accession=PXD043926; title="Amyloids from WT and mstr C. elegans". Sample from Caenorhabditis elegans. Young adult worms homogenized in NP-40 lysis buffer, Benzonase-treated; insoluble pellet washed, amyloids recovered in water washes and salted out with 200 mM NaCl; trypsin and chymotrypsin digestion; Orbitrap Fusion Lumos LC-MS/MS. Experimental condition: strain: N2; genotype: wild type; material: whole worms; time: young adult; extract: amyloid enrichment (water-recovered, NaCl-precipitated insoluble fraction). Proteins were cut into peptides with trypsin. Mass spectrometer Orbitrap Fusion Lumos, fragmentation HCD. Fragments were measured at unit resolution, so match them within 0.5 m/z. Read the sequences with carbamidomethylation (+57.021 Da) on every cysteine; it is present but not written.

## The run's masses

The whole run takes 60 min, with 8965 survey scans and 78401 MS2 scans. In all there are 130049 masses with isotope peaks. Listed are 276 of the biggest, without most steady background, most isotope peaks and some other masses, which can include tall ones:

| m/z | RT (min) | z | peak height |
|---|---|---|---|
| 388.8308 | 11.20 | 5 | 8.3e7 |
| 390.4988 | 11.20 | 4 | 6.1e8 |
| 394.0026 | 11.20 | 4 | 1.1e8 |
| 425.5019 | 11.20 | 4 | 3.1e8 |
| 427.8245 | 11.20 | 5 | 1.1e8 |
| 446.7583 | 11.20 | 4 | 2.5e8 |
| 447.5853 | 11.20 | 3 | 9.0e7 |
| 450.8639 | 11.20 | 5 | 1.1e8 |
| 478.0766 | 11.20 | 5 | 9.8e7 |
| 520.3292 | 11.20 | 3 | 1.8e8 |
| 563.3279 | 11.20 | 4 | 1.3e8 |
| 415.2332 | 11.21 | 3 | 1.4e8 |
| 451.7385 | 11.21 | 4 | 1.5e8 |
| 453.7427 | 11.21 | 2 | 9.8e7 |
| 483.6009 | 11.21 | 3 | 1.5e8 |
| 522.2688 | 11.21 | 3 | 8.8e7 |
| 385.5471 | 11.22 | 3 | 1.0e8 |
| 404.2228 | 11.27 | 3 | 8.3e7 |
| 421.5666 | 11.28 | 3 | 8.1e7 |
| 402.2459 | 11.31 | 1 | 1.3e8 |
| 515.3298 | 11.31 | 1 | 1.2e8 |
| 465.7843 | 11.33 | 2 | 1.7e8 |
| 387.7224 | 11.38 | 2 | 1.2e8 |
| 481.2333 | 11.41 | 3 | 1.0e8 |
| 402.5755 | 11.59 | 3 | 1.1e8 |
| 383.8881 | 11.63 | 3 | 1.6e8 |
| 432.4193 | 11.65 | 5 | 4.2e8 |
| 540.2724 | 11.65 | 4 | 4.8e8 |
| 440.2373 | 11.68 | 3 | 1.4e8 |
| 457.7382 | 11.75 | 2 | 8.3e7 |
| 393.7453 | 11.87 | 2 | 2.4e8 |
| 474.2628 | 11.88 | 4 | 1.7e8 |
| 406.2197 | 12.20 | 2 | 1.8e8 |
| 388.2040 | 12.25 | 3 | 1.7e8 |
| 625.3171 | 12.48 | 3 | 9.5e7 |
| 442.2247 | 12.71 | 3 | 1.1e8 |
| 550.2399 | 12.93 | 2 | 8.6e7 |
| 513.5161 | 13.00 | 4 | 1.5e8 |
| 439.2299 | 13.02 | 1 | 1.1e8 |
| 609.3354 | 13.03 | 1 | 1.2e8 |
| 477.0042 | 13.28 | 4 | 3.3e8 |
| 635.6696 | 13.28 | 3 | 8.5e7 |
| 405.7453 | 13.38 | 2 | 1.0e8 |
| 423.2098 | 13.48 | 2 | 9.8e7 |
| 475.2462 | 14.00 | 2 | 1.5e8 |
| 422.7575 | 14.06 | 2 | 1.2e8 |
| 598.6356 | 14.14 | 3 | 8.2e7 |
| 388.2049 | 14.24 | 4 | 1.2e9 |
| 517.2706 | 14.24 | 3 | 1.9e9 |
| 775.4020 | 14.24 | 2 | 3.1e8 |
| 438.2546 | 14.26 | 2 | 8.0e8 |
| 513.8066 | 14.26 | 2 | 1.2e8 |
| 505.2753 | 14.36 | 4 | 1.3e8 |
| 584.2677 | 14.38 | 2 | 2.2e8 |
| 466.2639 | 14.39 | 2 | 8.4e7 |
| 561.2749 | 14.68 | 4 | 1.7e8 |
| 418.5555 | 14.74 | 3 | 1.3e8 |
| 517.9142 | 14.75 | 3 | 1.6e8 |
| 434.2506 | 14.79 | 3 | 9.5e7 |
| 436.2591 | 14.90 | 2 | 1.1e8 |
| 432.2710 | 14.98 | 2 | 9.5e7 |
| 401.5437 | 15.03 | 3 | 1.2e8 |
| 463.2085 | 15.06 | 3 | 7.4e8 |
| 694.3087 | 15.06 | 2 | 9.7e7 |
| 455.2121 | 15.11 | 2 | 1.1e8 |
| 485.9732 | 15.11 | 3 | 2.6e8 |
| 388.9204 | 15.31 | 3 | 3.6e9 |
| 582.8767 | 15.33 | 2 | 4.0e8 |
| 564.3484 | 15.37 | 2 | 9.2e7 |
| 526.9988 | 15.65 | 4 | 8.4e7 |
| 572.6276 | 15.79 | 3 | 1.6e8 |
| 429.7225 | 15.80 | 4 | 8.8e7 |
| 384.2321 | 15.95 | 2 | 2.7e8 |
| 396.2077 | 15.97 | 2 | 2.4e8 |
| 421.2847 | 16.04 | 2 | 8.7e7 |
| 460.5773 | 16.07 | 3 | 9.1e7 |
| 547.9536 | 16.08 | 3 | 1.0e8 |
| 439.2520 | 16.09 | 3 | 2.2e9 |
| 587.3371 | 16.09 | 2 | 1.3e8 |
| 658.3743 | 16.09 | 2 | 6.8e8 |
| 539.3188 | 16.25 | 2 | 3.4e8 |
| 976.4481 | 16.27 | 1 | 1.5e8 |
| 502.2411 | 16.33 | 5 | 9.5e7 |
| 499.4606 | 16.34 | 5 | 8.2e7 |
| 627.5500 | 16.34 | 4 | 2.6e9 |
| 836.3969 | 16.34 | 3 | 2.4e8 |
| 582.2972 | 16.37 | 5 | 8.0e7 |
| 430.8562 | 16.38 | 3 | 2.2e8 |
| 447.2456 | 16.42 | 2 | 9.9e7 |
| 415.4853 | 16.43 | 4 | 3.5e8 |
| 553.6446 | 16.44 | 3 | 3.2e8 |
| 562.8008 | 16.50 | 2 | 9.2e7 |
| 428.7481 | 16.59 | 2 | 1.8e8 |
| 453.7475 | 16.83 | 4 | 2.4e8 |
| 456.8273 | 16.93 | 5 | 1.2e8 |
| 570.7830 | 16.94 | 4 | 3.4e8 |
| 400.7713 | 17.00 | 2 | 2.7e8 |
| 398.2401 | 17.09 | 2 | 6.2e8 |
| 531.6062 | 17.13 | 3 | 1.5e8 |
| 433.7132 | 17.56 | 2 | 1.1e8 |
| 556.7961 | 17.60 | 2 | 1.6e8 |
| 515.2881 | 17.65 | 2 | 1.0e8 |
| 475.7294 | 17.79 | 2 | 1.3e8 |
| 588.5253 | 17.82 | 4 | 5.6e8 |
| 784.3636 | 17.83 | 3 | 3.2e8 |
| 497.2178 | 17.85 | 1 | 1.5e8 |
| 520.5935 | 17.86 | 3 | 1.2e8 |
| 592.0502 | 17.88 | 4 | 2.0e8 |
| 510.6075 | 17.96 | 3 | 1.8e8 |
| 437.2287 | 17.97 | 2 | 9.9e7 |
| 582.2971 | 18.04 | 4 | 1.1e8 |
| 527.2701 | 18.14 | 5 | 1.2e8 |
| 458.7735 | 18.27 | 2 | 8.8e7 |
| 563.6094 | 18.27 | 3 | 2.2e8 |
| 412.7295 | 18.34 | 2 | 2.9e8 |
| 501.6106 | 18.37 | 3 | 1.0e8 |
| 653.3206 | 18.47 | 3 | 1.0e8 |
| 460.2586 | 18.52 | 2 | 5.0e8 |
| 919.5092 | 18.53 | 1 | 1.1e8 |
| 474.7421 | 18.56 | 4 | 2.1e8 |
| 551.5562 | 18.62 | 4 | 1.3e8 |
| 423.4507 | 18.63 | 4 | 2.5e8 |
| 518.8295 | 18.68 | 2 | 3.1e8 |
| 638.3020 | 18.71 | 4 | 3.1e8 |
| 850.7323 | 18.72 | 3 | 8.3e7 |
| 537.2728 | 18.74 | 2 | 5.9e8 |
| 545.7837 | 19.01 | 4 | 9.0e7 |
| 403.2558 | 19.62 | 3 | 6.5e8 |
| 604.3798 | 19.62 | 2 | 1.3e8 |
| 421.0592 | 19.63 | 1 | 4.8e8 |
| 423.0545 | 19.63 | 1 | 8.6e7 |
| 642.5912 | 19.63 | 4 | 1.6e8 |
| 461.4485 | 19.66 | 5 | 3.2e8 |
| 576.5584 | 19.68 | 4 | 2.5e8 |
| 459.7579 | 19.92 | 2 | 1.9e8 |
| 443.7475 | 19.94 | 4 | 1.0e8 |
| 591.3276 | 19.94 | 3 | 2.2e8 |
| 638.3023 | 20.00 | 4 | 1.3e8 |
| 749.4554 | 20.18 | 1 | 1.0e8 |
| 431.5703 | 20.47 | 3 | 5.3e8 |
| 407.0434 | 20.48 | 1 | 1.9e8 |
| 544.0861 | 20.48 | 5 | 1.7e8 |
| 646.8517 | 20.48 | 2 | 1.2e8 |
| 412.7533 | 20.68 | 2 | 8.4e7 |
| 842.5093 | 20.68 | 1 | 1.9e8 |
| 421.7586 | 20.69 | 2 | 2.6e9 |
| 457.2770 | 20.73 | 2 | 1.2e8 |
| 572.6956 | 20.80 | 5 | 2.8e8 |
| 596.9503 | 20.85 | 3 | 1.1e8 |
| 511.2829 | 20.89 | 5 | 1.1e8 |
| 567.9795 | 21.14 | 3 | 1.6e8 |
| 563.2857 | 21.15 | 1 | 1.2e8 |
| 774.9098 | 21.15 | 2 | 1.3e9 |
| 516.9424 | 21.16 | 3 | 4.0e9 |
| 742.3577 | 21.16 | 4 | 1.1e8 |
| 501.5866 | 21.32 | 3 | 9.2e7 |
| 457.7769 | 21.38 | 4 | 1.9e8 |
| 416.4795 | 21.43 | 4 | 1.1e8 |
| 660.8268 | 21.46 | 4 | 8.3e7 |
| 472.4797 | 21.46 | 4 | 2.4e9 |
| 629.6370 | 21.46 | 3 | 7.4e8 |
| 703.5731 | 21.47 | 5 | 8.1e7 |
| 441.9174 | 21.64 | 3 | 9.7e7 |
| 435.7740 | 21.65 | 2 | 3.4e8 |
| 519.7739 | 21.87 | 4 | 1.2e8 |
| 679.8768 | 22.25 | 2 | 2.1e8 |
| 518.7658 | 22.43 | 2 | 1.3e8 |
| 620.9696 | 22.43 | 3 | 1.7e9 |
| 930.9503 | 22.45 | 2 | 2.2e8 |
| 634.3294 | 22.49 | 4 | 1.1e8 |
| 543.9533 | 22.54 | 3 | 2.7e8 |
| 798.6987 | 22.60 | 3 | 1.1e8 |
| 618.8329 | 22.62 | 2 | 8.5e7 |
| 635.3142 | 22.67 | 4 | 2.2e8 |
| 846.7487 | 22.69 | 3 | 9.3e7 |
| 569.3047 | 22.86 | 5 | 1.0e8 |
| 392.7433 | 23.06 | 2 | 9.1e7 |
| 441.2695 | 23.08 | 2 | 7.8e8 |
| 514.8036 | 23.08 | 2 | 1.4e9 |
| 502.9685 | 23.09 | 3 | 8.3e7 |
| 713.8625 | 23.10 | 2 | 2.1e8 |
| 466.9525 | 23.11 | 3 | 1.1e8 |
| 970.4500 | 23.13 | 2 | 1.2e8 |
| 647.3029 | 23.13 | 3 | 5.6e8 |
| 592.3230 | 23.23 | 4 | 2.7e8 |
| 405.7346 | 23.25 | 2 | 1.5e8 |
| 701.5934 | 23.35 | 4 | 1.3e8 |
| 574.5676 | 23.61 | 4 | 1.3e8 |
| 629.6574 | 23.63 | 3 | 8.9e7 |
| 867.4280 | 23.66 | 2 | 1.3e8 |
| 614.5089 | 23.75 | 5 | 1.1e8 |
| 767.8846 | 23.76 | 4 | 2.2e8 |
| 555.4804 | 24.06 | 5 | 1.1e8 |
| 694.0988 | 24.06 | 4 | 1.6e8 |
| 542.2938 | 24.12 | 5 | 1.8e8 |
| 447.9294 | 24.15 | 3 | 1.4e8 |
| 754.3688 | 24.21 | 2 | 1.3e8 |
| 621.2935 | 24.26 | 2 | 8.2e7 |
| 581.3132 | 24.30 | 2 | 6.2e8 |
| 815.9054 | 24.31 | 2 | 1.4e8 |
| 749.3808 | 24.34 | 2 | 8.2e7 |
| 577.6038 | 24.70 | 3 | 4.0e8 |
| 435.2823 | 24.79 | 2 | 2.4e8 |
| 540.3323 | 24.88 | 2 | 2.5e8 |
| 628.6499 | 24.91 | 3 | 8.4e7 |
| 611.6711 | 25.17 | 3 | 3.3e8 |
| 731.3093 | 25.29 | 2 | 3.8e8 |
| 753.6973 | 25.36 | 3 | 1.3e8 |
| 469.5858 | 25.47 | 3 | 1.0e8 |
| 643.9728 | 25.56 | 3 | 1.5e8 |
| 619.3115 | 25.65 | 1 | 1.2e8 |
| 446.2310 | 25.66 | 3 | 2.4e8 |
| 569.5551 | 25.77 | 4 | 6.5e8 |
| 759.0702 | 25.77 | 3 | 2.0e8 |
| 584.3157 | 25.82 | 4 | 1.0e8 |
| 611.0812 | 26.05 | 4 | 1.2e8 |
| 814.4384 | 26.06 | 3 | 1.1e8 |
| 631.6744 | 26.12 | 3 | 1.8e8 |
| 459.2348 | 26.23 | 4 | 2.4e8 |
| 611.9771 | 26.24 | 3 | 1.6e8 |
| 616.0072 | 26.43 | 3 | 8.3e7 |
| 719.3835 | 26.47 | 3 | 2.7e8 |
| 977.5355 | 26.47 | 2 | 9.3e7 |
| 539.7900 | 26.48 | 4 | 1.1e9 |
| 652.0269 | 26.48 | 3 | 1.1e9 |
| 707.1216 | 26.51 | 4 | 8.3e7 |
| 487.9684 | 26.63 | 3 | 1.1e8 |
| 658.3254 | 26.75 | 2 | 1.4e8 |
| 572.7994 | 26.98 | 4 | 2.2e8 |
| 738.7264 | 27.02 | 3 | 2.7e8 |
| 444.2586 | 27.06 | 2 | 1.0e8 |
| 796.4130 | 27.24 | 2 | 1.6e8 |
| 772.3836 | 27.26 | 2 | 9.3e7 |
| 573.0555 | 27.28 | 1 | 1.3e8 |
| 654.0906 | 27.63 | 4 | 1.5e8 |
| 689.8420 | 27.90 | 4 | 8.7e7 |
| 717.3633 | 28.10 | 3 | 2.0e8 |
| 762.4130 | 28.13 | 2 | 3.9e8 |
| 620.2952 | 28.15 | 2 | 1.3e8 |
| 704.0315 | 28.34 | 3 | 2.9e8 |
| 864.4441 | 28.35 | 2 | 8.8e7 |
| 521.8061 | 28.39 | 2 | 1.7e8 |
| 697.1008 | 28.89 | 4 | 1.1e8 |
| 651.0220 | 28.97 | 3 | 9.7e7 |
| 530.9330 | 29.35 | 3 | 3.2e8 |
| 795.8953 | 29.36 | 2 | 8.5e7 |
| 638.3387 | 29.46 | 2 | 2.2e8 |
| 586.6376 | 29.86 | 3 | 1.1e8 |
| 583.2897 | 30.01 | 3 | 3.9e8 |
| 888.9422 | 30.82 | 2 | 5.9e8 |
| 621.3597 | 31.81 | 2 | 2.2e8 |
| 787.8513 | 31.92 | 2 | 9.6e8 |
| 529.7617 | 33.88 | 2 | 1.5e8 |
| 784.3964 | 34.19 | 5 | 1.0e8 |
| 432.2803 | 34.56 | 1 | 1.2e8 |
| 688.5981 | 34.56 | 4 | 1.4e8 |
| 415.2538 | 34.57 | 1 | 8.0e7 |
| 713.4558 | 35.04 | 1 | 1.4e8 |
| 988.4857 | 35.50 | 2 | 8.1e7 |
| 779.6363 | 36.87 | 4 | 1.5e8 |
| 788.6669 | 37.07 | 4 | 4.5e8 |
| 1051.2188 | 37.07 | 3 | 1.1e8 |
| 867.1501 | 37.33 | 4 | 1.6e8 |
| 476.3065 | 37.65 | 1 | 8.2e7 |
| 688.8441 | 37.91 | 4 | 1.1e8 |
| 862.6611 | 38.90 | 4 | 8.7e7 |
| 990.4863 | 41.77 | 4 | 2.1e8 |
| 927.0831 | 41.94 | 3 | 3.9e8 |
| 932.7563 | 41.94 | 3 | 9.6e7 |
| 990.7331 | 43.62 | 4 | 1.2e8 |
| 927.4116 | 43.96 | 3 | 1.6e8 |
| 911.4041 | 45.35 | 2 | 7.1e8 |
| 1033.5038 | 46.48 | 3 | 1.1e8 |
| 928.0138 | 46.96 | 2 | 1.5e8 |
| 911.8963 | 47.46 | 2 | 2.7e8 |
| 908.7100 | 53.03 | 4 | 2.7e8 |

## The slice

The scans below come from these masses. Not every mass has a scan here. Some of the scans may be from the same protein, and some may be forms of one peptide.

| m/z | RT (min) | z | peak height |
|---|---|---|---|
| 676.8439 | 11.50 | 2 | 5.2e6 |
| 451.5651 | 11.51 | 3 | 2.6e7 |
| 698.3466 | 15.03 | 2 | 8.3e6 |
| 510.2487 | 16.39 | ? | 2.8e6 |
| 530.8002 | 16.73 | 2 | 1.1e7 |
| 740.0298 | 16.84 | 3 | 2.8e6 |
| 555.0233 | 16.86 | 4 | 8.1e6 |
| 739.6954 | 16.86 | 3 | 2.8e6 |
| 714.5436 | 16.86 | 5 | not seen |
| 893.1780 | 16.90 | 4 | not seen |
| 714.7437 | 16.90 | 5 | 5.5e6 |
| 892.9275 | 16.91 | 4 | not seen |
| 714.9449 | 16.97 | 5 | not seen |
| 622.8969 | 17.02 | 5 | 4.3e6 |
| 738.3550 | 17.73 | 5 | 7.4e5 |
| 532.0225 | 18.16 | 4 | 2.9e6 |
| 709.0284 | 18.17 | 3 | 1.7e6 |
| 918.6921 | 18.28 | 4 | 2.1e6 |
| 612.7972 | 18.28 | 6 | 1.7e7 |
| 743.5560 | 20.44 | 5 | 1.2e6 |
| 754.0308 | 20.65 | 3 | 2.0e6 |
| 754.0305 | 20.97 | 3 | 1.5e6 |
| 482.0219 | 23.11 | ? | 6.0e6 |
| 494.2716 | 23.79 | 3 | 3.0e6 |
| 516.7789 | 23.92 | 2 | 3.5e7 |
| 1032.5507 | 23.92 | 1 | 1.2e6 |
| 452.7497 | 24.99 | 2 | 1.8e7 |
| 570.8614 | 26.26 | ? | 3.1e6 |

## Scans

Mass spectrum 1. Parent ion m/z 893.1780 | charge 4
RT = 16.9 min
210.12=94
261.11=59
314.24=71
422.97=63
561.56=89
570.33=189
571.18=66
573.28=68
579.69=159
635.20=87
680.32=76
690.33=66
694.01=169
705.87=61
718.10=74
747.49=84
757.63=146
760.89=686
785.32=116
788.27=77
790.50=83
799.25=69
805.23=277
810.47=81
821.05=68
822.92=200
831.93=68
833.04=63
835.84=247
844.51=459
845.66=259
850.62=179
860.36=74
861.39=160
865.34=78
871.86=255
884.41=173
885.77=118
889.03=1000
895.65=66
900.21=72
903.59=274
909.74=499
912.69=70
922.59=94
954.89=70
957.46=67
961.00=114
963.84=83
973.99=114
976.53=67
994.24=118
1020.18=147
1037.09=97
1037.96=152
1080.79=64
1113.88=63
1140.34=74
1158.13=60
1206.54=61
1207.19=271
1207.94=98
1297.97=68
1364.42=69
Top hit: ETTKMVDSKHPEYDHEKPDQSEIPLQSGTNK selected as M+1 (firm, 99%)
Matched peaks: 261.11 [y2]; 210.12 [y4 2+]; 747.49 [y7]; 844.51 [y8]; 957.46 [y9]; 885.77 [y16 2+]; 1158.13 [y20 2+]; 1206.54 [y21 2+]; 850.62 [y22 3+]; 1037.09 [y27 3+]; 690.33 [b6]; 805.23 [b7]; 579.69 [b10 2+]; 573.28 [b5-H2O]; 788.27 [b7-NH3]; 1140.34 [b10-NH3]; 1020.18 [b9 or b17-NH3 2+]; 845.66 [y8 isotope]

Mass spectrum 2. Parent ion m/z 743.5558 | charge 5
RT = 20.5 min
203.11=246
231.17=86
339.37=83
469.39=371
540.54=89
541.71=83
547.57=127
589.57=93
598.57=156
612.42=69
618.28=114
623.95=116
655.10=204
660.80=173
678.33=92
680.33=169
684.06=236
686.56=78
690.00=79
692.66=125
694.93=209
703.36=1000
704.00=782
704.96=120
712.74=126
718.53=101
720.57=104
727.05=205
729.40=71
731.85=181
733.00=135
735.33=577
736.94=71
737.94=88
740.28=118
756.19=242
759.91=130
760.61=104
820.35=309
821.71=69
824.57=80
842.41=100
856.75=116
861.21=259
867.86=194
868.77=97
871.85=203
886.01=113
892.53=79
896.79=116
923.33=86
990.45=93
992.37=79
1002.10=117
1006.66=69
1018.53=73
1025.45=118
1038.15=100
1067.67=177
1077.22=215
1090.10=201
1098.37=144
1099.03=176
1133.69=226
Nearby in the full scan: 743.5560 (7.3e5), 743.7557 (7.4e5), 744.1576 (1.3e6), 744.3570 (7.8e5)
Top hit: MVDSKHPEYDHEK[Carbamyl]PDQSEIPLQSGTNKFASQK (speculative, 20%) or MVDSK[Carbamyl]HPEYDHEKPDQSEIPLQSGTNKFASQK (speculative, 10%)
Matched peaks (first sequence): 1067.67 [y10]; 598.57 [y11 2+]; 703.36 [y13 2+]; 759.91 [y14 2+]; 824.57 [y15 2+]; 867.86 [y16 2+]; 1038.15 [y19 2+]; 692.66 [y19 3+]; 231.17 [b2]; 820.35 [b13 2+]; 990.45 [b16 2+]; 690.00 [b17 3+]; 1098.37 [b18 2+]; 680.33 [b6-H2O]; 203.11 [a2]; 740.28 [p-H2O 5+]

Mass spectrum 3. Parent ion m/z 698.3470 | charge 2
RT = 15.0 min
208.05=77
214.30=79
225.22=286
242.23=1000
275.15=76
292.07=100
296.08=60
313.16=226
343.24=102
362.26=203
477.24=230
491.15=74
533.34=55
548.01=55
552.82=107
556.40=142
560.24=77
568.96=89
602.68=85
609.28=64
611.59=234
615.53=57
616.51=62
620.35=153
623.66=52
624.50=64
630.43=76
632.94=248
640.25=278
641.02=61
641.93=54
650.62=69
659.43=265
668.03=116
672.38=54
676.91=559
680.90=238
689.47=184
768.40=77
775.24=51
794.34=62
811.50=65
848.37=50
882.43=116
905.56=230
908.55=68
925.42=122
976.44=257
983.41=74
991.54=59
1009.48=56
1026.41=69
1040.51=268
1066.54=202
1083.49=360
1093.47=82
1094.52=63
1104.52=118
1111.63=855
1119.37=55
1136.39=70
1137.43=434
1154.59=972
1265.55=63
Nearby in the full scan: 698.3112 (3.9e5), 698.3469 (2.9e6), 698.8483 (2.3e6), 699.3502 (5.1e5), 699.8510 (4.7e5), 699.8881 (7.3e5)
Top hit: LQAGTNK[Carbamyl]YDSQK (good, 85%)
Matched peaks: 275.15 [y2]; 362.26 [y3]; 477.24 [y4]; 640.25 [y5]; 811.50 [y6]; 925.42 [y7]; 1026.41 [y8]; 1083.49 [y9]; 1154.59 [y10]; 242.23 [b2]; 313.16 [b3]; 794.34 [y6-NH3]; 1009.48 [y8-NH3]; 1066.54 [y9-NH3]; 568.96 [y10-H2O 2+]; 1265.55 [y11-NH3]; 632.94 [y11-H2O 2+]; 225.22 [b2-NH3]; 296.08 [b3-NH3]; 1104.52 [b10-NH3]; 214.30 [a2]; 689.47 [p-H2O 2+]

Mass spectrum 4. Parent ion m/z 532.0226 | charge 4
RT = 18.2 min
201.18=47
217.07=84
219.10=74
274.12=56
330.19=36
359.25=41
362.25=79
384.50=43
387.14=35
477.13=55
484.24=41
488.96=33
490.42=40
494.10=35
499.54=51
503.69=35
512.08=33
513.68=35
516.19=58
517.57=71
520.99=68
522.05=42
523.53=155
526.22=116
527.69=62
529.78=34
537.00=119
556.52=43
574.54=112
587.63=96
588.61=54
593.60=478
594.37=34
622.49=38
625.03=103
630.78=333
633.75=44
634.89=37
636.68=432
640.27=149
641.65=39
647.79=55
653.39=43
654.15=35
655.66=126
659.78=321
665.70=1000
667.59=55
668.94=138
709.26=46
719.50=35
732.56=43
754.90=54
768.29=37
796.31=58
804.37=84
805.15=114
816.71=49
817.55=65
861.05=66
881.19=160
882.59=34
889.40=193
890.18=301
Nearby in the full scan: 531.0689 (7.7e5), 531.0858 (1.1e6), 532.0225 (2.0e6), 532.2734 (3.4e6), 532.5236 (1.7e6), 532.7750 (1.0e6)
Relative to scan 3, the neutral mass is about 729.38 Da heavier. Recurring here: that scan's y3, y4 and y5.
Top hit: MSEGIVRLQAGTNKYDSQK (firm, 99%)
Matched peaks: 362.25 [y3]; 477.13 [y4]; 640.27 [y5]; 768.29 [y6]; 754.90 [y13 2+]; 804.37 [y14 2+]; 537.00 [y14 3+]; 861.05 [y15 2+]; 574.54 [y15 3+]; 889.40 [y16 2+]; 593.60 [y16 3+]; 636.68 [y17 3+]; 665.70 [y18 3+]; 219.10 [b2]

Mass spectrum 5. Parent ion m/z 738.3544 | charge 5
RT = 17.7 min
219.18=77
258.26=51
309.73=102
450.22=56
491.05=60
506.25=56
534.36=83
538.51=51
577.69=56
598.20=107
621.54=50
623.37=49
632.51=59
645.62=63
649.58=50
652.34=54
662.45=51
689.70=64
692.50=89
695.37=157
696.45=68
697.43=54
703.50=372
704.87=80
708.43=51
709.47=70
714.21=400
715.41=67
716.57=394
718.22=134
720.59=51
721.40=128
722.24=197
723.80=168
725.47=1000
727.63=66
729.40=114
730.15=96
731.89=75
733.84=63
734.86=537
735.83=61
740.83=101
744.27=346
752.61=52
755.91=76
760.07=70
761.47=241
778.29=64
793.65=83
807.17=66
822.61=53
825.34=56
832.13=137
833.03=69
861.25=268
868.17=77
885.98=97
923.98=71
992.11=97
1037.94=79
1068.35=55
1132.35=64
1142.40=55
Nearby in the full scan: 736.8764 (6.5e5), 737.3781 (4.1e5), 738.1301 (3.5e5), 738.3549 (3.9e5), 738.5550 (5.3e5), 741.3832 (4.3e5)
Top hit: M[Oxidation]VDSKHPEYDHEKPDQSEIPLQSGTNKFASQK selected as M+1 (fair, 80%) or MVDSKHP[Oxidation]EYDHEKPDQSEIPLQSGTNKFASQK selected as M+1 (speculative, 10%) or MVDSKHPEYDHEKP[Oxidation]DQSEIPLQSGTNKFASQK selected as M+1 (speculative, 5%)
Matched peaks (first sequence): 708.43 [y6]; 822.61 [y7]; 534.36 [y10 2+]; 598.20 [y11 2+]; 703.50 [y13 2+]; 692.50 [y19 3+]; 992.11 [y26 3+]; 714.21 [b6]; 723.80 [b18 3+]; 761.47 [b19 3+]; 219.18 [a2]; 734.86 [p-H2O 5+]; 715.41 [b6 isotope]

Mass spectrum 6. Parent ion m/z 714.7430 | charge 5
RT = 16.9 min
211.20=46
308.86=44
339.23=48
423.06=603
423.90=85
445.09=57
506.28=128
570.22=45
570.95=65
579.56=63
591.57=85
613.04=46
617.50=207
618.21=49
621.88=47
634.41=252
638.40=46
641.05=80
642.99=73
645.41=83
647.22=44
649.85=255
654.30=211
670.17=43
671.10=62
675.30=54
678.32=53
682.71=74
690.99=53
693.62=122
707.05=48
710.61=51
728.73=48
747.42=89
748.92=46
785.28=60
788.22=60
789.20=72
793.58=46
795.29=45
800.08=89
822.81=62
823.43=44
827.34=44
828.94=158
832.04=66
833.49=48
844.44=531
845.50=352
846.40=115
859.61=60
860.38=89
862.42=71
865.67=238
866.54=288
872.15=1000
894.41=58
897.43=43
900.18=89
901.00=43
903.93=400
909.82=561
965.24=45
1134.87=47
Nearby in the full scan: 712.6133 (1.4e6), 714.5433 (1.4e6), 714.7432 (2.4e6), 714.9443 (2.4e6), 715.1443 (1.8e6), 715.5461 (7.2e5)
Top hit: ETTKMVDSKHPEYDHEKPDQSEIPLQSGTNK selected as M+1 (good, 90%)
Matched peaks: 506.28 [y5]; 634.41 [y6]; 747.42 [y7]; 844.44 [y8]; 423.06 [y8 2+]; 900.18 [b15 2+]; 845.50 [y8 isotope]

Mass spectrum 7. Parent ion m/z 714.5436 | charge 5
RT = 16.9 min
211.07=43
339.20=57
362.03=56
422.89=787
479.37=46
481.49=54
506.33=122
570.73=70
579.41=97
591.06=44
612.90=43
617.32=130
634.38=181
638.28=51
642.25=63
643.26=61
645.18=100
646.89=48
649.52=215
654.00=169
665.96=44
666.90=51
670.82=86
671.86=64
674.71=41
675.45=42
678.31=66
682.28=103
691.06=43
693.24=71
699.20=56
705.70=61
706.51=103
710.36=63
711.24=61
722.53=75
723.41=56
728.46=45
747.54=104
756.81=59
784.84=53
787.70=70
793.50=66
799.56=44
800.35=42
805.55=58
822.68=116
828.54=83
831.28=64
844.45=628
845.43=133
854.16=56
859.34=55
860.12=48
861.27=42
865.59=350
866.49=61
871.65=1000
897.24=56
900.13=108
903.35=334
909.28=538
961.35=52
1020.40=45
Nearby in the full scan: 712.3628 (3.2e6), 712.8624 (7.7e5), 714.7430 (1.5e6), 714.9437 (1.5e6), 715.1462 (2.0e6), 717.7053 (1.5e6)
Top hit: ETTKMVDSKHPEYDHEKPDQSEIPLQSGTNK (firm, 99%)
Matched peaks: 506.33 [y5]; 634.38 [y6]; 747.54 [y7]; 844.45 [y8]; 422.89 [y8 2+]; 805.55 [b7]; 579.41 [b10 2+]; 900.13 [b15 2+]; 828.54 [b21 3+]; 871.65 [b22 3+]; 909.28 [b23 3+]; 617.32 [y6-NH3]; 845.43 [y8 isotope]

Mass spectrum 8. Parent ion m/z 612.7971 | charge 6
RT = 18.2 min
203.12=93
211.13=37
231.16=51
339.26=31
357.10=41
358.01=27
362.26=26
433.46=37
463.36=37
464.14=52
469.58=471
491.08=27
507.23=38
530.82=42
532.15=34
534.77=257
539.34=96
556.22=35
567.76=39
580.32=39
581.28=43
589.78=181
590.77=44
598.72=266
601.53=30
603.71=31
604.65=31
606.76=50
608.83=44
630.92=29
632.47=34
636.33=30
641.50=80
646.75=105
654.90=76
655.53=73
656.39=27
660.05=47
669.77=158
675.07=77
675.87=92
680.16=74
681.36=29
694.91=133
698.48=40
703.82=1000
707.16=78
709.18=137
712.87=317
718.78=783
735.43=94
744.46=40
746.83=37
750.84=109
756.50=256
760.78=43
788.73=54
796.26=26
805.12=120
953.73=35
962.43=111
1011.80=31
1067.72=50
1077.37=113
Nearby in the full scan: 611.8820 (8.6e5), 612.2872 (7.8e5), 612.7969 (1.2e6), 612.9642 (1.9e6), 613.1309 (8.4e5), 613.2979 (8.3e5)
Top hit: MVDSKHPEYDHEKPDQSEIPLQSGTNKFASQK selected as M+1 (good, 90%)
Matched peaks: 362.26 [y3]; 580.32 [y5]; 534.77 [y10 2+]; 598.72 [y11 2+]; 703.82 [y13 2+]; 231.16 [b2]; 698.48 [b6]; 1077.37 [b18 2+]; 718.78 [b18 3+]; 962.43 [y9-H2O]; 203.12 [a2]

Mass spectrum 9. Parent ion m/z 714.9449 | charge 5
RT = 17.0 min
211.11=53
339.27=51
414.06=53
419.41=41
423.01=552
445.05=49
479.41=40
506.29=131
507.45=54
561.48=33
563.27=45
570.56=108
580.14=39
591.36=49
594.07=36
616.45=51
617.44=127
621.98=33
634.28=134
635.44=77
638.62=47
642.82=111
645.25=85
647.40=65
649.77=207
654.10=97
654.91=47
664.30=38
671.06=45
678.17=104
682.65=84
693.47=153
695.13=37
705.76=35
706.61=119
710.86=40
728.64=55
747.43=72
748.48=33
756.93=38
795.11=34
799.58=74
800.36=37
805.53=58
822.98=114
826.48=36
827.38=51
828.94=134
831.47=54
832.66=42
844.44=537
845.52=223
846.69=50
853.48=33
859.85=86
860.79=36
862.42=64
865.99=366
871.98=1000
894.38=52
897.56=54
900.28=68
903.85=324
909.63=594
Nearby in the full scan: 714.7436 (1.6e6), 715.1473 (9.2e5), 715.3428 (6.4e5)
Top hit: ETTKMVDSKHPEYDHEKPDQSEIPLQSGTNK selected as M+2 (good, 90%)
Matched peaks: 506.29 [y5]; 634.28 [y6]; 747.43 [y7]; 844.44 [y8]; 423.01 [y8 2+]; 591.36 [b5]; 805.53 [b7]; 617.44 [y6-NH3]; 826.48 [y8-H2O]; 507.45 [y5 isotope]; 748.48 [y7 isotope]; 845.52 [y8 isotope]

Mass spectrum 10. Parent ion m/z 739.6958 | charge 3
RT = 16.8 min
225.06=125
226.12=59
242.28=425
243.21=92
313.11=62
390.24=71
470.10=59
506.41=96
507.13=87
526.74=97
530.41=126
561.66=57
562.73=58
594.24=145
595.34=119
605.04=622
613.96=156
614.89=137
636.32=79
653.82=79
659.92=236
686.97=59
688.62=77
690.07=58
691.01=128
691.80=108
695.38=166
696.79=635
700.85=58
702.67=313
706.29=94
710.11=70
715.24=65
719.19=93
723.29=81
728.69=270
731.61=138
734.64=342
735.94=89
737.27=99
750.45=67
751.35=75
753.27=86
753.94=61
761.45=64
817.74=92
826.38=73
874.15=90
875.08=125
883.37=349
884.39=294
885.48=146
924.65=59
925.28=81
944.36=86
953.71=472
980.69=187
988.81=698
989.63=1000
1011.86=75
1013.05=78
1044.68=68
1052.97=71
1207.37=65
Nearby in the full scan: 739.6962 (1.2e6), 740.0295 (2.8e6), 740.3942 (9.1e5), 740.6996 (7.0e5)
Top hit: LQAGTNKYDSQKGMTGFGTGR (firm, 99%)
Matched peaks: 390.24 [y4]; 594.24 [y6]; 695.38 [y7]; 826.38 [y8]; 883.37 [y9]; 506.41 [y10 2+]; 613.96 [y12 2+]; 874.15 [y16 2+]; 924.65 [y17 2+]; 988.81 [y19 2+]; 242.28 [b2]; 313.11 [b3]; 696.79 [b13 2+]; 605.04 [y12-H2O 2+]; 225.06 [b2-NH3]; 1013.05 [b20-H2O 2+]

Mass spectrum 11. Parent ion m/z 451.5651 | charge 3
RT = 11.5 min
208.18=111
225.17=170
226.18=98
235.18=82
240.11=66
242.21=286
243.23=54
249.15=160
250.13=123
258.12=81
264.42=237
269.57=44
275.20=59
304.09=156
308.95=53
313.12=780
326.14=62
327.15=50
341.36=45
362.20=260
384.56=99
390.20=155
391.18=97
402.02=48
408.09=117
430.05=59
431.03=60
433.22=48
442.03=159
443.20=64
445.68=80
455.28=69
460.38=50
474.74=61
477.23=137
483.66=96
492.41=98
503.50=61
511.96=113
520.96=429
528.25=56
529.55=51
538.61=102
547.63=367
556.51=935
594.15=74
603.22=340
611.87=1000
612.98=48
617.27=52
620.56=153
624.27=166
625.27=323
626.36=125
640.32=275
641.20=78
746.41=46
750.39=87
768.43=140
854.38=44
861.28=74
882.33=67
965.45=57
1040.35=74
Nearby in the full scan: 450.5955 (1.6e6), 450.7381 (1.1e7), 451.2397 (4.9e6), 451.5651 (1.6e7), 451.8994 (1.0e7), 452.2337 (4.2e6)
Relative to scan 3, the neutral mass is about 43.01 Da lighter. Shared peaks include that scan's b2, b3, y2, y3, y4 and y5. Moved by the same mass: scan 3's y6 to 768.43, y7 to 882.33.
Top hit: LQAGTNKYDSQK (firm, 99%)
Matched peaks: 275.20 [y2]; 362.20 [y3]; 477.23 [y4]; 640.32 [y5]; 768.43 [y6]; 384.56 [y6 2+]; 882.33 [y7]; 442.03 [y7 2+]; 492.41 [y8 2+]; 520.96 [y9 2+]; 556.51 [y10 2+]; 620.56 [y11 2+]; 242.21 [b2]; 313.12 [b3]; 258.12 [y2-NH3]; 750.39 [y6-H2O]; 965.45 [y8-H2O]; 511.96 [y9-H2O 2+]; 225.17 [b2-NH3]; 641.20 [y5 isotope]

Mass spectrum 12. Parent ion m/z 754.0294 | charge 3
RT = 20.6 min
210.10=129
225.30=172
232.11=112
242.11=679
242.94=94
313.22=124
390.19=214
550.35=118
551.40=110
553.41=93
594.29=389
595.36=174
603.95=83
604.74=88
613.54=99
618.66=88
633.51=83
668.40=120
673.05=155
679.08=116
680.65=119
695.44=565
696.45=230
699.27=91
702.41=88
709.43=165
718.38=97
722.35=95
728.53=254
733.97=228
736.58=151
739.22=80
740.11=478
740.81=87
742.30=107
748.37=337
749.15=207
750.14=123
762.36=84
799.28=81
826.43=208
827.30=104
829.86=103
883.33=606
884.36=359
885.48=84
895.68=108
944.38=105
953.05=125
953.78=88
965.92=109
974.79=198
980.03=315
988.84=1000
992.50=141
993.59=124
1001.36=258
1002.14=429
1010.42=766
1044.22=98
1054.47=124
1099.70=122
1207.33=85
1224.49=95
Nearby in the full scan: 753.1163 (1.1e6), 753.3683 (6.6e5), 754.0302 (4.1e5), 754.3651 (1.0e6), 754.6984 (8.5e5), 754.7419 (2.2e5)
Against scan 10, this peptide measures about 43.00 Da heavier. Recurring here: that scan's b2, b3, y4, y6, y7, y8 and y9. Shifted by that mass, divided by the ion's charge: that scan's y16 2+ to 895.68, y19 2+ to 1010.42.
Top hit: LQAGTNKYDSQK[Carbamyl]GMTGFGTGR (fair, 80%) or LQAGTNK[Carbamyl]YDSQKGMTGFGTGR (speculative, 10%)
Matched peaks (first sequence): 232.11 [y2]; 390.19 [y4]; 594.29 [y6]; 695.44 [y7]; 826.43 [y8]; 883.33 [y9]; 1054.47 [y10]; 895.68 [y16 2+]; 974.79 [y18 2+]; 1010.42 [y19 2+]; 242.11 [b2]; 313.22 [b3]; 603.95 [b11 2+]; 748.37 [p-H2O 3+]; 595.36 [y6 isotope]; 696.45 [y7 isotope]; 827.30 [y8 isotope]; 884.36 [y9 isotope]

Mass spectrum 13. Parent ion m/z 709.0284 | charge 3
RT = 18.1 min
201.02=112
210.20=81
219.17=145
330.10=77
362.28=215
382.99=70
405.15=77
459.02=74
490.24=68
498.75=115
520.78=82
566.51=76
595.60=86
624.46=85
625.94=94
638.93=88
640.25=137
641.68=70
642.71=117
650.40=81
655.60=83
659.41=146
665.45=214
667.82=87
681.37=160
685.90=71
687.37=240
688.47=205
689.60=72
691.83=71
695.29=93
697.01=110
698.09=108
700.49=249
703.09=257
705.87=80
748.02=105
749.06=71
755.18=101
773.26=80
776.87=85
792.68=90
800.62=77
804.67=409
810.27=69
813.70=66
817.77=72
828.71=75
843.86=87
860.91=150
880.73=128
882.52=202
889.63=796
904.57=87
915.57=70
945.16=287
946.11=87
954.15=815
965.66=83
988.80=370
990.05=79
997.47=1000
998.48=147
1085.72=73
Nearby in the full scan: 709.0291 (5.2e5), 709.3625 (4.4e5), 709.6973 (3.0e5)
The same neutral mass as scan 4, in a different charge state and at about the same time. Shared peaks include that scan's b2, y3, y5, y13 2+, y14 2+, y15 2+ and y16 2+.
Top hit: MSEGIVRLQAGTNKYDSQK (firm, 99%)
Matched peaks: 362.28 [y3]; 640.25 [y5]; 882.52 [y7]; 520.78 [y9 2+]; 755.18 [y13 2+]; 804.67 [y14 2+]; 860.91 [y15 2+]; 889.63 [y16 2+]; 954.15 [y17 2+]; 997.47 [y18 2+]; 219.17 [b2]; 405.15 [b4]; 1085.72 [b10]; 880.73 [y16-H2O 2+]; 988.80 [y18-H2O 2+]; 330.10 [b3-H2O]; 703.09 [p-H2O 3+]

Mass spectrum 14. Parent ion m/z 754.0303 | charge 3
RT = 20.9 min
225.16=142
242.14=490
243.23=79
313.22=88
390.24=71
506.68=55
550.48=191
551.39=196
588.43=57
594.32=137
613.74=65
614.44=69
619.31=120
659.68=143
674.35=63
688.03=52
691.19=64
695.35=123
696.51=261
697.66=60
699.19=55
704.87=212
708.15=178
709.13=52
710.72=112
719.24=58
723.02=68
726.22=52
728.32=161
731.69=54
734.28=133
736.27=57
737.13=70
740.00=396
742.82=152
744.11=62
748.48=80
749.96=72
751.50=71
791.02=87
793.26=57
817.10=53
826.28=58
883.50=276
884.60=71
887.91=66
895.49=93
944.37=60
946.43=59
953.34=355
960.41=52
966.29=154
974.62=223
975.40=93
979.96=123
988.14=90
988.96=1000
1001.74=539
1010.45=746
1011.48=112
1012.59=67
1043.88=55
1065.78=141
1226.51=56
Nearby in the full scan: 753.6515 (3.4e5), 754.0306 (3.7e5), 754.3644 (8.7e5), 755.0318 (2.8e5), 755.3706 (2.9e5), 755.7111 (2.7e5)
Top hit: LQAGTNK[Carbamyl]YDSQKGMTGFGTGR (tentative, 45%)
Matched peaks: 390.24 [y4]; 594.32 [y6]; 695.35 [y7]; 826.28 [y8]; 883.50 [y9]; 1226.51 [y12]; 613.74 [y12 2+]; 895.49 [y16 2+]; 974.62 [y18 2+]; 1010.45 [y19 2+]; 242.14 [b2]; 313.22 [b3]; 225.16 [b2-NH3]; 728.32 [a7]; 884.60 [y9 isotope]

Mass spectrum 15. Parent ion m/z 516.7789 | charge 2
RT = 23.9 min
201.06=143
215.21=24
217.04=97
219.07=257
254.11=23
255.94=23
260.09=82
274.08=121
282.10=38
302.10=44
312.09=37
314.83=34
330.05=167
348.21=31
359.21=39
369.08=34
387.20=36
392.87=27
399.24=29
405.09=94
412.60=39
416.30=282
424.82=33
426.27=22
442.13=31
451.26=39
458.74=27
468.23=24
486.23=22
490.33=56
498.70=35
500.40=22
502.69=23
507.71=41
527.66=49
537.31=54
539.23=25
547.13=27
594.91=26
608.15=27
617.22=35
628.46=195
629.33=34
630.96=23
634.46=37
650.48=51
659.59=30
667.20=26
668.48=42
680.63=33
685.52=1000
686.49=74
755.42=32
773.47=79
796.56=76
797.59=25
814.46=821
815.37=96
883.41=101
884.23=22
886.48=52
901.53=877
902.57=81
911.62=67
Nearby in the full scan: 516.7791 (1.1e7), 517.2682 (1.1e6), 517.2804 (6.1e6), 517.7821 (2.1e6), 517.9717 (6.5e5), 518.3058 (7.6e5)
Top hit: MSEGIVRLQ (firm, 99%)
Matched peaks: 260.09 [y2]; 416.30 [y3]; 628.46 [y5]; 685.52 [y6]; 814.46 [y7]; 901.53 [y8]; 219.07 [b2]; 348.21 [b3]; 405.09 [b4]; 617.22 [b6]; 773.47 [b7]; 886.48 [b8]; 668.48 [y6-NH3]; 796.56 [y7-H2O]; 201.06 [b2-H2O]; 330.05 [b3-H2O]; 755.42 [b7-H2O]; 629.33 [y5 isotope]; 686.49 [y6 isotope]; 797.59 [y7-H2O isotope]; 815.37 [y7 isotope]; 902.57 [y8 isotope]

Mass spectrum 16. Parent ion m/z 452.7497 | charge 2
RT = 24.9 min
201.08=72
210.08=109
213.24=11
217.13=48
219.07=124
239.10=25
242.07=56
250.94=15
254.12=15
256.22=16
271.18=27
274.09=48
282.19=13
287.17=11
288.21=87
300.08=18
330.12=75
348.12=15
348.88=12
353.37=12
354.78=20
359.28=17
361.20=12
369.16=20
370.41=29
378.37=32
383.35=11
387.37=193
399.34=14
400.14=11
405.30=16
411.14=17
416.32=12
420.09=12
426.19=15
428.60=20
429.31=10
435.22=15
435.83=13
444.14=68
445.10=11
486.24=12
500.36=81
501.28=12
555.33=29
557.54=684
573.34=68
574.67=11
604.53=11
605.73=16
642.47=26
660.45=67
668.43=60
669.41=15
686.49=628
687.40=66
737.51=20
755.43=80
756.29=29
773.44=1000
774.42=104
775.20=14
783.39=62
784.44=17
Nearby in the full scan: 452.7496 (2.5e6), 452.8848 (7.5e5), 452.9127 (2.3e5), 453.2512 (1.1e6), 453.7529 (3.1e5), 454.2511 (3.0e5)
Compared with scan 15, this peptide measures about 128.06 Da lighter. The peaks in common include scan 15's b2. Moved by the same mass: that scan's y3 to 288.21 (y2 here), y5 to 500.36 (y4 here), y6 to 557.54 (y5 here), y7 to 686.49 (y6 here), y8 to 773.44 (y7 here).
Top hit: MSEGIVRL (firm, 99%)
Matched peaks: 288.21 [y2]; 500.36 [y4]; 557.54 [y5]; 686.49 [y6]; 773.44 [y7]; 219.07 [b2]; 271.18 [y2-NH3]; 668.43 [y6-H2O]; 201.08 [b2-H2O]; 330.12 [b3-H2O]; 387.37 [y3 or y7 2+]; 755.43 [b7-H2O or y7-H2O]; 501.28 [y4 isotope]; 687.40 [y6 isotope]; 774.42 [y7 isotope]

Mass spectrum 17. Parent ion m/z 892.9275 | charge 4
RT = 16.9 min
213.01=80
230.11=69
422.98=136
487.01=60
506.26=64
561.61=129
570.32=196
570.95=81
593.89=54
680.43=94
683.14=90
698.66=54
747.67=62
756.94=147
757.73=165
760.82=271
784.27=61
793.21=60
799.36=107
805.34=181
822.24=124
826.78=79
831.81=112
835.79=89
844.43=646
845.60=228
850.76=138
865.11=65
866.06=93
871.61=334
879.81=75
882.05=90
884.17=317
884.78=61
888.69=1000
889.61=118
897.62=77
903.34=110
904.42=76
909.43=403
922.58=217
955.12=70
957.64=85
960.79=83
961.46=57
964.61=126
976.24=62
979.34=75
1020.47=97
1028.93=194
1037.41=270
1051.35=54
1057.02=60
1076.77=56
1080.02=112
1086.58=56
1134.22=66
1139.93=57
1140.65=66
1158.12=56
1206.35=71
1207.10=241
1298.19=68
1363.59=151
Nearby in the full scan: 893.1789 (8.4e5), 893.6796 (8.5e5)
The same neutral mass as scan 7, at another charge and at about the same time. Recurring here: that scan's b7, b22 3+, b23 3+, y5, y8 and y8 2+.
Top hit: ETTKMVDSKHPEYDHEKPDQSEIPLQSGTNK (firm, 99%)
Matched peaks: 506.26 [y5]; 844.43 [y8]; 422.98 [y8 2+]; 957.64 [y9]; 1086.58 [y10]; 757.73 [y14 2+]; 1158.12 [y20 2+]; 850.76 [y22 3+]; 960.79 [y25 3+]; 1037.41 [y27 3+]; 1080.02 [y28 3+]; 805.34 [b7]; 1020.47 [b9]; 831.81 [b14 2+]; 964.61 [b16 2+]; 1028.93 [b17 2+]; 756.94 [b19 3+]; 871.61 [b22 3+]; 1363.59 [b23 2+]; 909.43 [b23 3+]; 213.01 [b2-H2O]; 1140.65 [b10-NH3]; 888.69 [p-H2O 4+]; 845.60 [y8 isotope]

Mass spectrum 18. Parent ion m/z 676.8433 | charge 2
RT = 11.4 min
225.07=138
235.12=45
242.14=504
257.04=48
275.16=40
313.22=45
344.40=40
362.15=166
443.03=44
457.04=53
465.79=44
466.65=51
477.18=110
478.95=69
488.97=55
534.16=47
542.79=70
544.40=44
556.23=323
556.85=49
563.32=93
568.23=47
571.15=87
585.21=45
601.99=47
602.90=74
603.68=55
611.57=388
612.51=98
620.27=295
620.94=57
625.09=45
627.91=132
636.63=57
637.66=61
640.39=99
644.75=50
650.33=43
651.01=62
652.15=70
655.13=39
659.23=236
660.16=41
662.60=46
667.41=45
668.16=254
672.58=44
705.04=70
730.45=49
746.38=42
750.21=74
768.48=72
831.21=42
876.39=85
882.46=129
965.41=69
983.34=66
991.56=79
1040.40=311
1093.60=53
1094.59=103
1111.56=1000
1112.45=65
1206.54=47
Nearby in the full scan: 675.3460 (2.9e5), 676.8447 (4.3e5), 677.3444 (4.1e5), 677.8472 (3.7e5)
Same neutral mass as scan 11, in a different charge state and at about the same time. The peaks in common include that scan's y2, y3, y4, y5, y6, y7, y10 2+ and y11 2+.
Top hit: LQAGTNKYDSQK (firm, 99%)
Matched peaks: 275.16 [y2]; 362.15 [y3]; 477.18 [y4]; 640.39 [y5]; 768.48 [y6]; 882.46 [y7]; 983.34 [y8]; 1040.40 [y9]; 1111.56 [y10]; 556.23 [y10 2+]; 620.27 [y11 2+]; 242.14 [b2]; 313.22 [b3]; 585.21 [b6]; 876.39 [b8]; 991.56 [b9]; 1206.54 [b11]; 965.41 [y8-H2O]; 1093.60 [y10-H2O]; 1094.59 [y10-NH3]; 611.57 [y11-H2O 2+]; 225.07 [b2-NH3]; 568.23 [b6-NH3]; 668.16 [p-H2O 2+]; 1112.45 [y10 isotope]

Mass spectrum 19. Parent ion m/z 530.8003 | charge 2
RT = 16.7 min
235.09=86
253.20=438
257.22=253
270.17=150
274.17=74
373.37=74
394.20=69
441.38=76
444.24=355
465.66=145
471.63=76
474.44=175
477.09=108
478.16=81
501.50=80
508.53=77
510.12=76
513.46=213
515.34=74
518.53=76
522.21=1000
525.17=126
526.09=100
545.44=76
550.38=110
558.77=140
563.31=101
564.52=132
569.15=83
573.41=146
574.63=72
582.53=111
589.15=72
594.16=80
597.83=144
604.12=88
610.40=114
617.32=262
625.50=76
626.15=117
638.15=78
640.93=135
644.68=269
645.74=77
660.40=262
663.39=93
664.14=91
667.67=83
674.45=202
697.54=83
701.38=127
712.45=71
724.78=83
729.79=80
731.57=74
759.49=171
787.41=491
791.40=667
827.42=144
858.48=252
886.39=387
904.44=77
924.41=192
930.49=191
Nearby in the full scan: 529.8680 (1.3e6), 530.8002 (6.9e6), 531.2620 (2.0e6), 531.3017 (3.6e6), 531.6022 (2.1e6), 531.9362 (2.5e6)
Top hit: IRMSEGIVR (firm, 99%)
Matched peaks: 274.17 [y2]; 444.24 [y4]; 573.41 [y5]; 660.40 [y6]; 791.40 [y7]; 474.44 [y8 2+]; 270.17 [b2]; 617.32 [b5]; 674.45 [b6]; 787.41 [b7]; 394.20 [b7 2+]; 886.39 [b8]; 930.49 [y8-NH3]; 253.20 [b2-NH3]; 373.37 [a3]; 858.48 [a8]; 522.21 [p-H2O 2+]

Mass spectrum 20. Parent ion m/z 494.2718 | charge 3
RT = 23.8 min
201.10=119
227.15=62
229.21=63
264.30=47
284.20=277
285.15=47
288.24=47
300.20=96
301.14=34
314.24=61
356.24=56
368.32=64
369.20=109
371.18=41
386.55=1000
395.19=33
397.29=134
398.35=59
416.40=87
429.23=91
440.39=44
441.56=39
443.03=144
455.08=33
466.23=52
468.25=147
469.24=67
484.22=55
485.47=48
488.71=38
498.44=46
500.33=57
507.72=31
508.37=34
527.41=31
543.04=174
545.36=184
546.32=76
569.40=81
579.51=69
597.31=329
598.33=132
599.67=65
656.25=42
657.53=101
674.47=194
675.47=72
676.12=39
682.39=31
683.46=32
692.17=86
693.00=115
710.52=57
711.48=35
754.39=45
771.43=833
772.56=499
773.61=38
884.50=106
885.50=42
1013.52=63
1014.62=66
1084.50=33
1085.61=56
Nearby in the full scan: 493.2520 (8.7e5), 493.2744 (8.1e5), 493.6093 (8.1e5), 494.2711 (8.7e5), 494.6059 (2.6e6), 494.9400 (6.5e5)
Top hit: PADLAELPEEKIR (firm, 99%)
Matched peaks: 288.24 [y2]; 416.40 [y3]; 545.36 [y4]; 674.47 [y5]; 771.43 [y6]; 386.55 [y6 2+]; 884.50 [y7]; 443.03 [y7 2+]; 1013.52 [y8]; 543.04 [y9 2+]; 692.17 [y12 2+]; 284.20 [b3]; 397.29 [b4]; 468.25 [b5]; 710.52 [b7]; 527.41 [y4-H2O]; 754.39 [y6-NH3]; 369.20 [a4]; 597.31 [b6 or b11 2+]; 546.32 [y4 isotope]; 675.47 [y5 isotope]; 772.56 [y6 isotope]; 885.50 [y7 isotope]

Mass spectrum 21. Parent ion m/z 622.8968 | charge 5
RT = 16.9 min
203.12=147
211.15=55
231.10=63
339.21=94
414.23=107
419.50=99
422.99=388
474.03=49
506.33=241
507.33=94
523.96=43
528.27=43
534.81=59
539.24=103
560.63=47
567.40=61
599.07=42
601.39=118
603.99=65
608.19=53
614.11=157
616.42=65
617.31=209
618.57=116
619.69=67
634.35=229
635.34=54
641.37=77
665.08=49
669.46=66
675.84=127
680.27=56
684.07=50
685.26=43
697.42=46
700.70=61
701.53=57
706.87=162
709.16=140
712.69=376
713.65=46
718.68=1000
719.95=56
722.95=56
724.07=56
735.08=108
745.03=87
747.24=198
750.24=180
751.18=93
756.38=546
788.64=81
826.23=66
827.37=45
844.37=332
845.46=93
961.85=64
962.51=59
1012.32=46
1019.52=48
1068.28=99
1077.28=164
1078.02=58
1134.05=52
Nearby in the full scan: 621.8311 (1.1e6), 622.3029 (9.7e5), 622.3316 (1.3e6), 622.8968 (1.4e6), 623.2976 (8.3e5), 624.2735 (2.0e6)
Top hit: MVDSKHPEYDHEKPDQSEIPLQSGTNK selected as M+1 (good, 90%)
Matched peaks: 419.50 [y4]; 506.33 [y5]; 634.35 [y6]; 747.24 [y7]; 844.37 [y8]; 422.99 [y8 2+]; 709.16 [y13 2+]; 231.10 [b2]; 735.08 [b12 2+]; 1077.28 [b18 2+]; 718.68 [b18 3+]; 756.38 [b19 3+]; 788.64 [b20 3+]; 616.42 [y6-H2O]; 617.31 [y6-NH3]; 680.27 [b6-H2O]; 1068.28 [b18-H2O 2+]; 203.12 [a2]; 507.33 [y5 isotope]; 635.34 [y6 isotope]; 845.46 [y8 isotope]

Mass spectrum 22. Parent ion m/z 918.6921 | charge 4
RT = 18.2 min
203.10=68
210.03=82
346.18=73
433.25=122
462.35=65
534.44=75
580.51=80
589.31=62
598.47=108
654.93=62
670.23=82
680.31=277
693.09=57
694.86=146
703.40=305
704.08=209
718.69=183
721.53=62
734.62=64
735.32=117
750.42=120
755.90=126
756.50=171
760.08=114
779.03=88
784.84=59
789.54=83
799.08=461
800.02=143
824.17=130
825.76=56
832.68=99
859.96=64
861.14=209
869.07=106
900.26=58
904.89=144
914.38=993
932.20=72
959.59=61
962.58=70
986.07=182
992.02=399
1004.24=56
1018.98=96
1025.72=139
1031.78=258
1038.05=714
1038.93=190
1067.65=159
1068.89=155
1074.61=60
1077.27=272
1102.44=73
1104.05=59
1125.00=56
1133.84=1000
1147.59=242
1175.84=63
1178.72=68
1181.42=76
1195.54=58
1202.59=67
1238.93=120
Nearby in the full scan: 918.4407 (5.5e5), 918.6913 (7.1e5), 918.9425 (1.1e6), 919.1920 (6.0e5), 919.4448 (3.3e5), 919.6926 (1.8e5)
Top hit: MVDSKHPEYDHEKPDQSEIPLQSGTNKFASQK selected as M+1 (firm, 99%)
Matched peaks: 580.51 [y5]; 462.35 [y8 2+]; 1067.65 [y10]; 534.44 [y10 2+]; 1195.54 [y11]; 598.47 [y11 2+]; 654.93 [y12 2+]; 703.40 [y13 2+]; 760.08 [y14 2+]; 932.20 [y17 2+]; 1038.05 [y19 2+]; 1102.44 [y20 2+]; 992.02 [y26 3+]; 346.18 [b3]; 1202.59 [b10]; 799.08 [b13 2+]; 904.89 [b15 2+]; 1077.27 [b18 2+]; 718.69 [b18 3+]; 1133.84 [b19 2+]; 1238.93 [b21 2+]; 869.07 [b22 3+]; 962.58 [y9-H2O]; 1178.72 [y11-NH3]; 680.31 [b6-H2O]; 203.10 [a2]; 433.25 [y4 or b4]; 914.38 [p-H2O 4+]

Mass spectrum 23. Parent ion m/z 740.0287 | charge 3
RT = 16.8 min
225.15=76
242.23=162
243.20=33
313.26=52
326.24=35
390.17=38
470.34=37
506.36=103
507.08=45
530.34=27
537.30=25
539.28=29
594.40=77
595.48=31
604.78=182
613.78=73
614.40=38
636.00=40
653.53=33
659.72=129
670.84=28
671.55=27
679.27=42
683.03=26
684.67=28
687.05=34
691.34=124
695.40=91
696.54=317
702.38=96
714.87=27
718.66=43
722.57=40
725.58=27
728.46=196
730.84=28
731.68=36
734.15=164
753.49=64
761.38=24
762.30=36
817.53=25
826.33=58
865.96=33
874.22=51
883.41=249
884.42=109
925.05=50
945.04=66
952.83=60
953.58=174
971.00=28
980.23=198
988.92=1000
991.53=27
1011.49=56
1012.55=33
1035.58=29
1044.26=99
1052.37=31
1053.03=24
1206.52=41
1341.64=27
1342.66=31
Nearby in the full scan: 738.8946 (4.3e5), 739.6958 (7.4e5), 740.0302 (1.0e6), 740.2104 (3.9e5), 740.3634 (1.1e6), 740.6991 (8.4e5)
Top hit: LQAGTNKYDSQKGMTGFGTGR selected as M+1 (fair, 75%) or LQAGTNKYDSQ[Deamidated]KGMTGFGTGR (speculative, 20%)
Matched peaks (first sequence): 390.17 [y4]; 537.30 [y5]; 594.40 [y6]; 695.40 [y7]; 883.41 [y9]; 1011.49 [y10]; 506.36 [y10 2+]; 613.78 [y12 2+]; 1341.64 [y13]; 671.55 [y13 2+]; 988.92 [y19 2+]; 702.38 [y20 3+]; 242.23 [b2]; 313.26 [b3]; 991.53 [b9]; 1206.52 [b11]; 696.54 [b13 2+]; 980.23 [y19-NH3 2+]; 1044.26 [y20-NH3 2+]; 225.15 [b2-NH3]; 659.72 [y19 3+ or b12-NH3 2+]; 734.15 [p-H2O 3+]; 595.48 [y6 isotope]; 884.42 [y9 isotope]; 1012.55 [y10 isotope]

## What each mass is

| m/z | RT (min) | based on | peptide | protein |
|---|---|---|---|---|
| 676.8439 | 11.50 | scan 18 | LQAGTNKYDSQK | unc-87 |
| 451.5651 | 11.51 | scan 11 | LQAGTNKYDSQK | unc-87 |
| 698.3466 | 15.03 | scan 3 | LQAGTNK[Carbamyl]YDSQK | unc-87 |
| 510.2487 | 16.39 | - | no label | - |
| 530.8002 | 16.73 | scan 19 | IRMSEGIVR | unc-87 |
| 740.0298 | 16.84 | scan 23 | LQAGTNKYDSQKGMTGFGTGR selected as M+1 (uncertain) | unc-87 |
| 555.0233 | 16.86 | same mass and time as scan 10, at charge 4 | LQAGTNKYDSQKGMTGFGTGR | unc-87 |
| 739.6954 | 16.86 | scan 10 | LQAGTNKYDSQKGMTGFGTGR | unc-87 |
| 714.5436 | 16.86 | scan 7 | ETTKMVDSKHPEYDHEKPDQSEIPLQSGTNK | unc-87 |
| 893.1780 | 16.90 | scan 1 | ETTKMVDSKHPEYDHEKPDQSEIPLQSGTNK selected as M+1 | unc-87 |
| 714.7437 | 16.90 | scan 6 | ETTKMVDSKHPEYDHEKPDQSEIPLQSGTNK selected as M+1 | unc-87 |
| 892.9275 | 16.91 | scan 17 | ETTKMVDSKHPEYDHEKPDQSEIPLQSGTNK | unc-87 |
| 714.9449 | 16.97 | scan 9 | ETTKMVDSKHPEYDHEKPDQSEIPLQSGTNK selected as M+2 | unc-87 |
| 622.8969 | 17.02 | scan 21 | MVDSKHPEYDHEKPDQSEIPLQSGTNK selected as M+1 | unc-87 |
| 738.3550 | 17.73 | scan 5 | M[Oxidation]VDSKHPEYDHEKPDQSEIPLQSGTNKFASQK selected as M+1 (site uncertain) | unc-87 |
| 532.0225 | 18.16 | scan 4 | MSEGIVRLQAGTNKYDSQK | unc-87 |
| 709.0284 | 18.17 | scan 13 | MSEGIVRLQAGTNKYDSQK | unc-87 |
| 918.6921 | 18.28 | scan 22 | MVDSKHPEYDHEKPDQSEIPLQSGTNKFASQK selected as M+1 | unc-87 |
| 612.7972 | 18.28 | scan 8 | MVDSKHPEYDHEKPDQSEIPLQSGTNKFASQK selected as M+1 | unc-87 |
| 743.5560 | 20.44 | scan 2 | MVDSKHPEYDHEK[Carbamyl]PDQSEIPLQSGTNKFASQK (only a guess) | unc-87, if the peptide is right |
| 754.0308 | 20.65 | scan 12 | LQAGTNKYDSQK[Carbamyl]GMTGFGTGR (site uncertain) | unc-87 |
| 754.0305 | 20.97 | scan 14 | LQAGTNK[Carbamyl]YDSQKGMTGFGTGR (only a guess) | unc-87, if the peptide is right |
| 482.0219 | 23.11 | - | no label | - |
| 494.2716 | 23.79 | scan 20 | PADLAELPEEKIR | unc-87 |
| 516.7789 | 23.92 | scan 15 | MSEGIVRLQ | unc-87 |
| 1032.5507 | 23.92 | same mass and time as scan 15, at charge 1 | MSEGIVRLQ | unc-87 |
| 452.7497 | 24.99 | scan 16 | MSEGIVRL | unc-87 |
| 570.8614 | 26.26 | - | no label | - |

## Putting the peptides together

- Scans 1, 3, 4, 5, 6, 7, 8, 9, 10, 11, 12, 13, 15, 16, 17, 18, 19, 20, 21, 22 and 23: 10 peptides of Protein unc-87 (unc-87, P37806). These scans cover residues 320-360 and 362-397 of its 565 residues. Scans 2 and 14 may belong here too.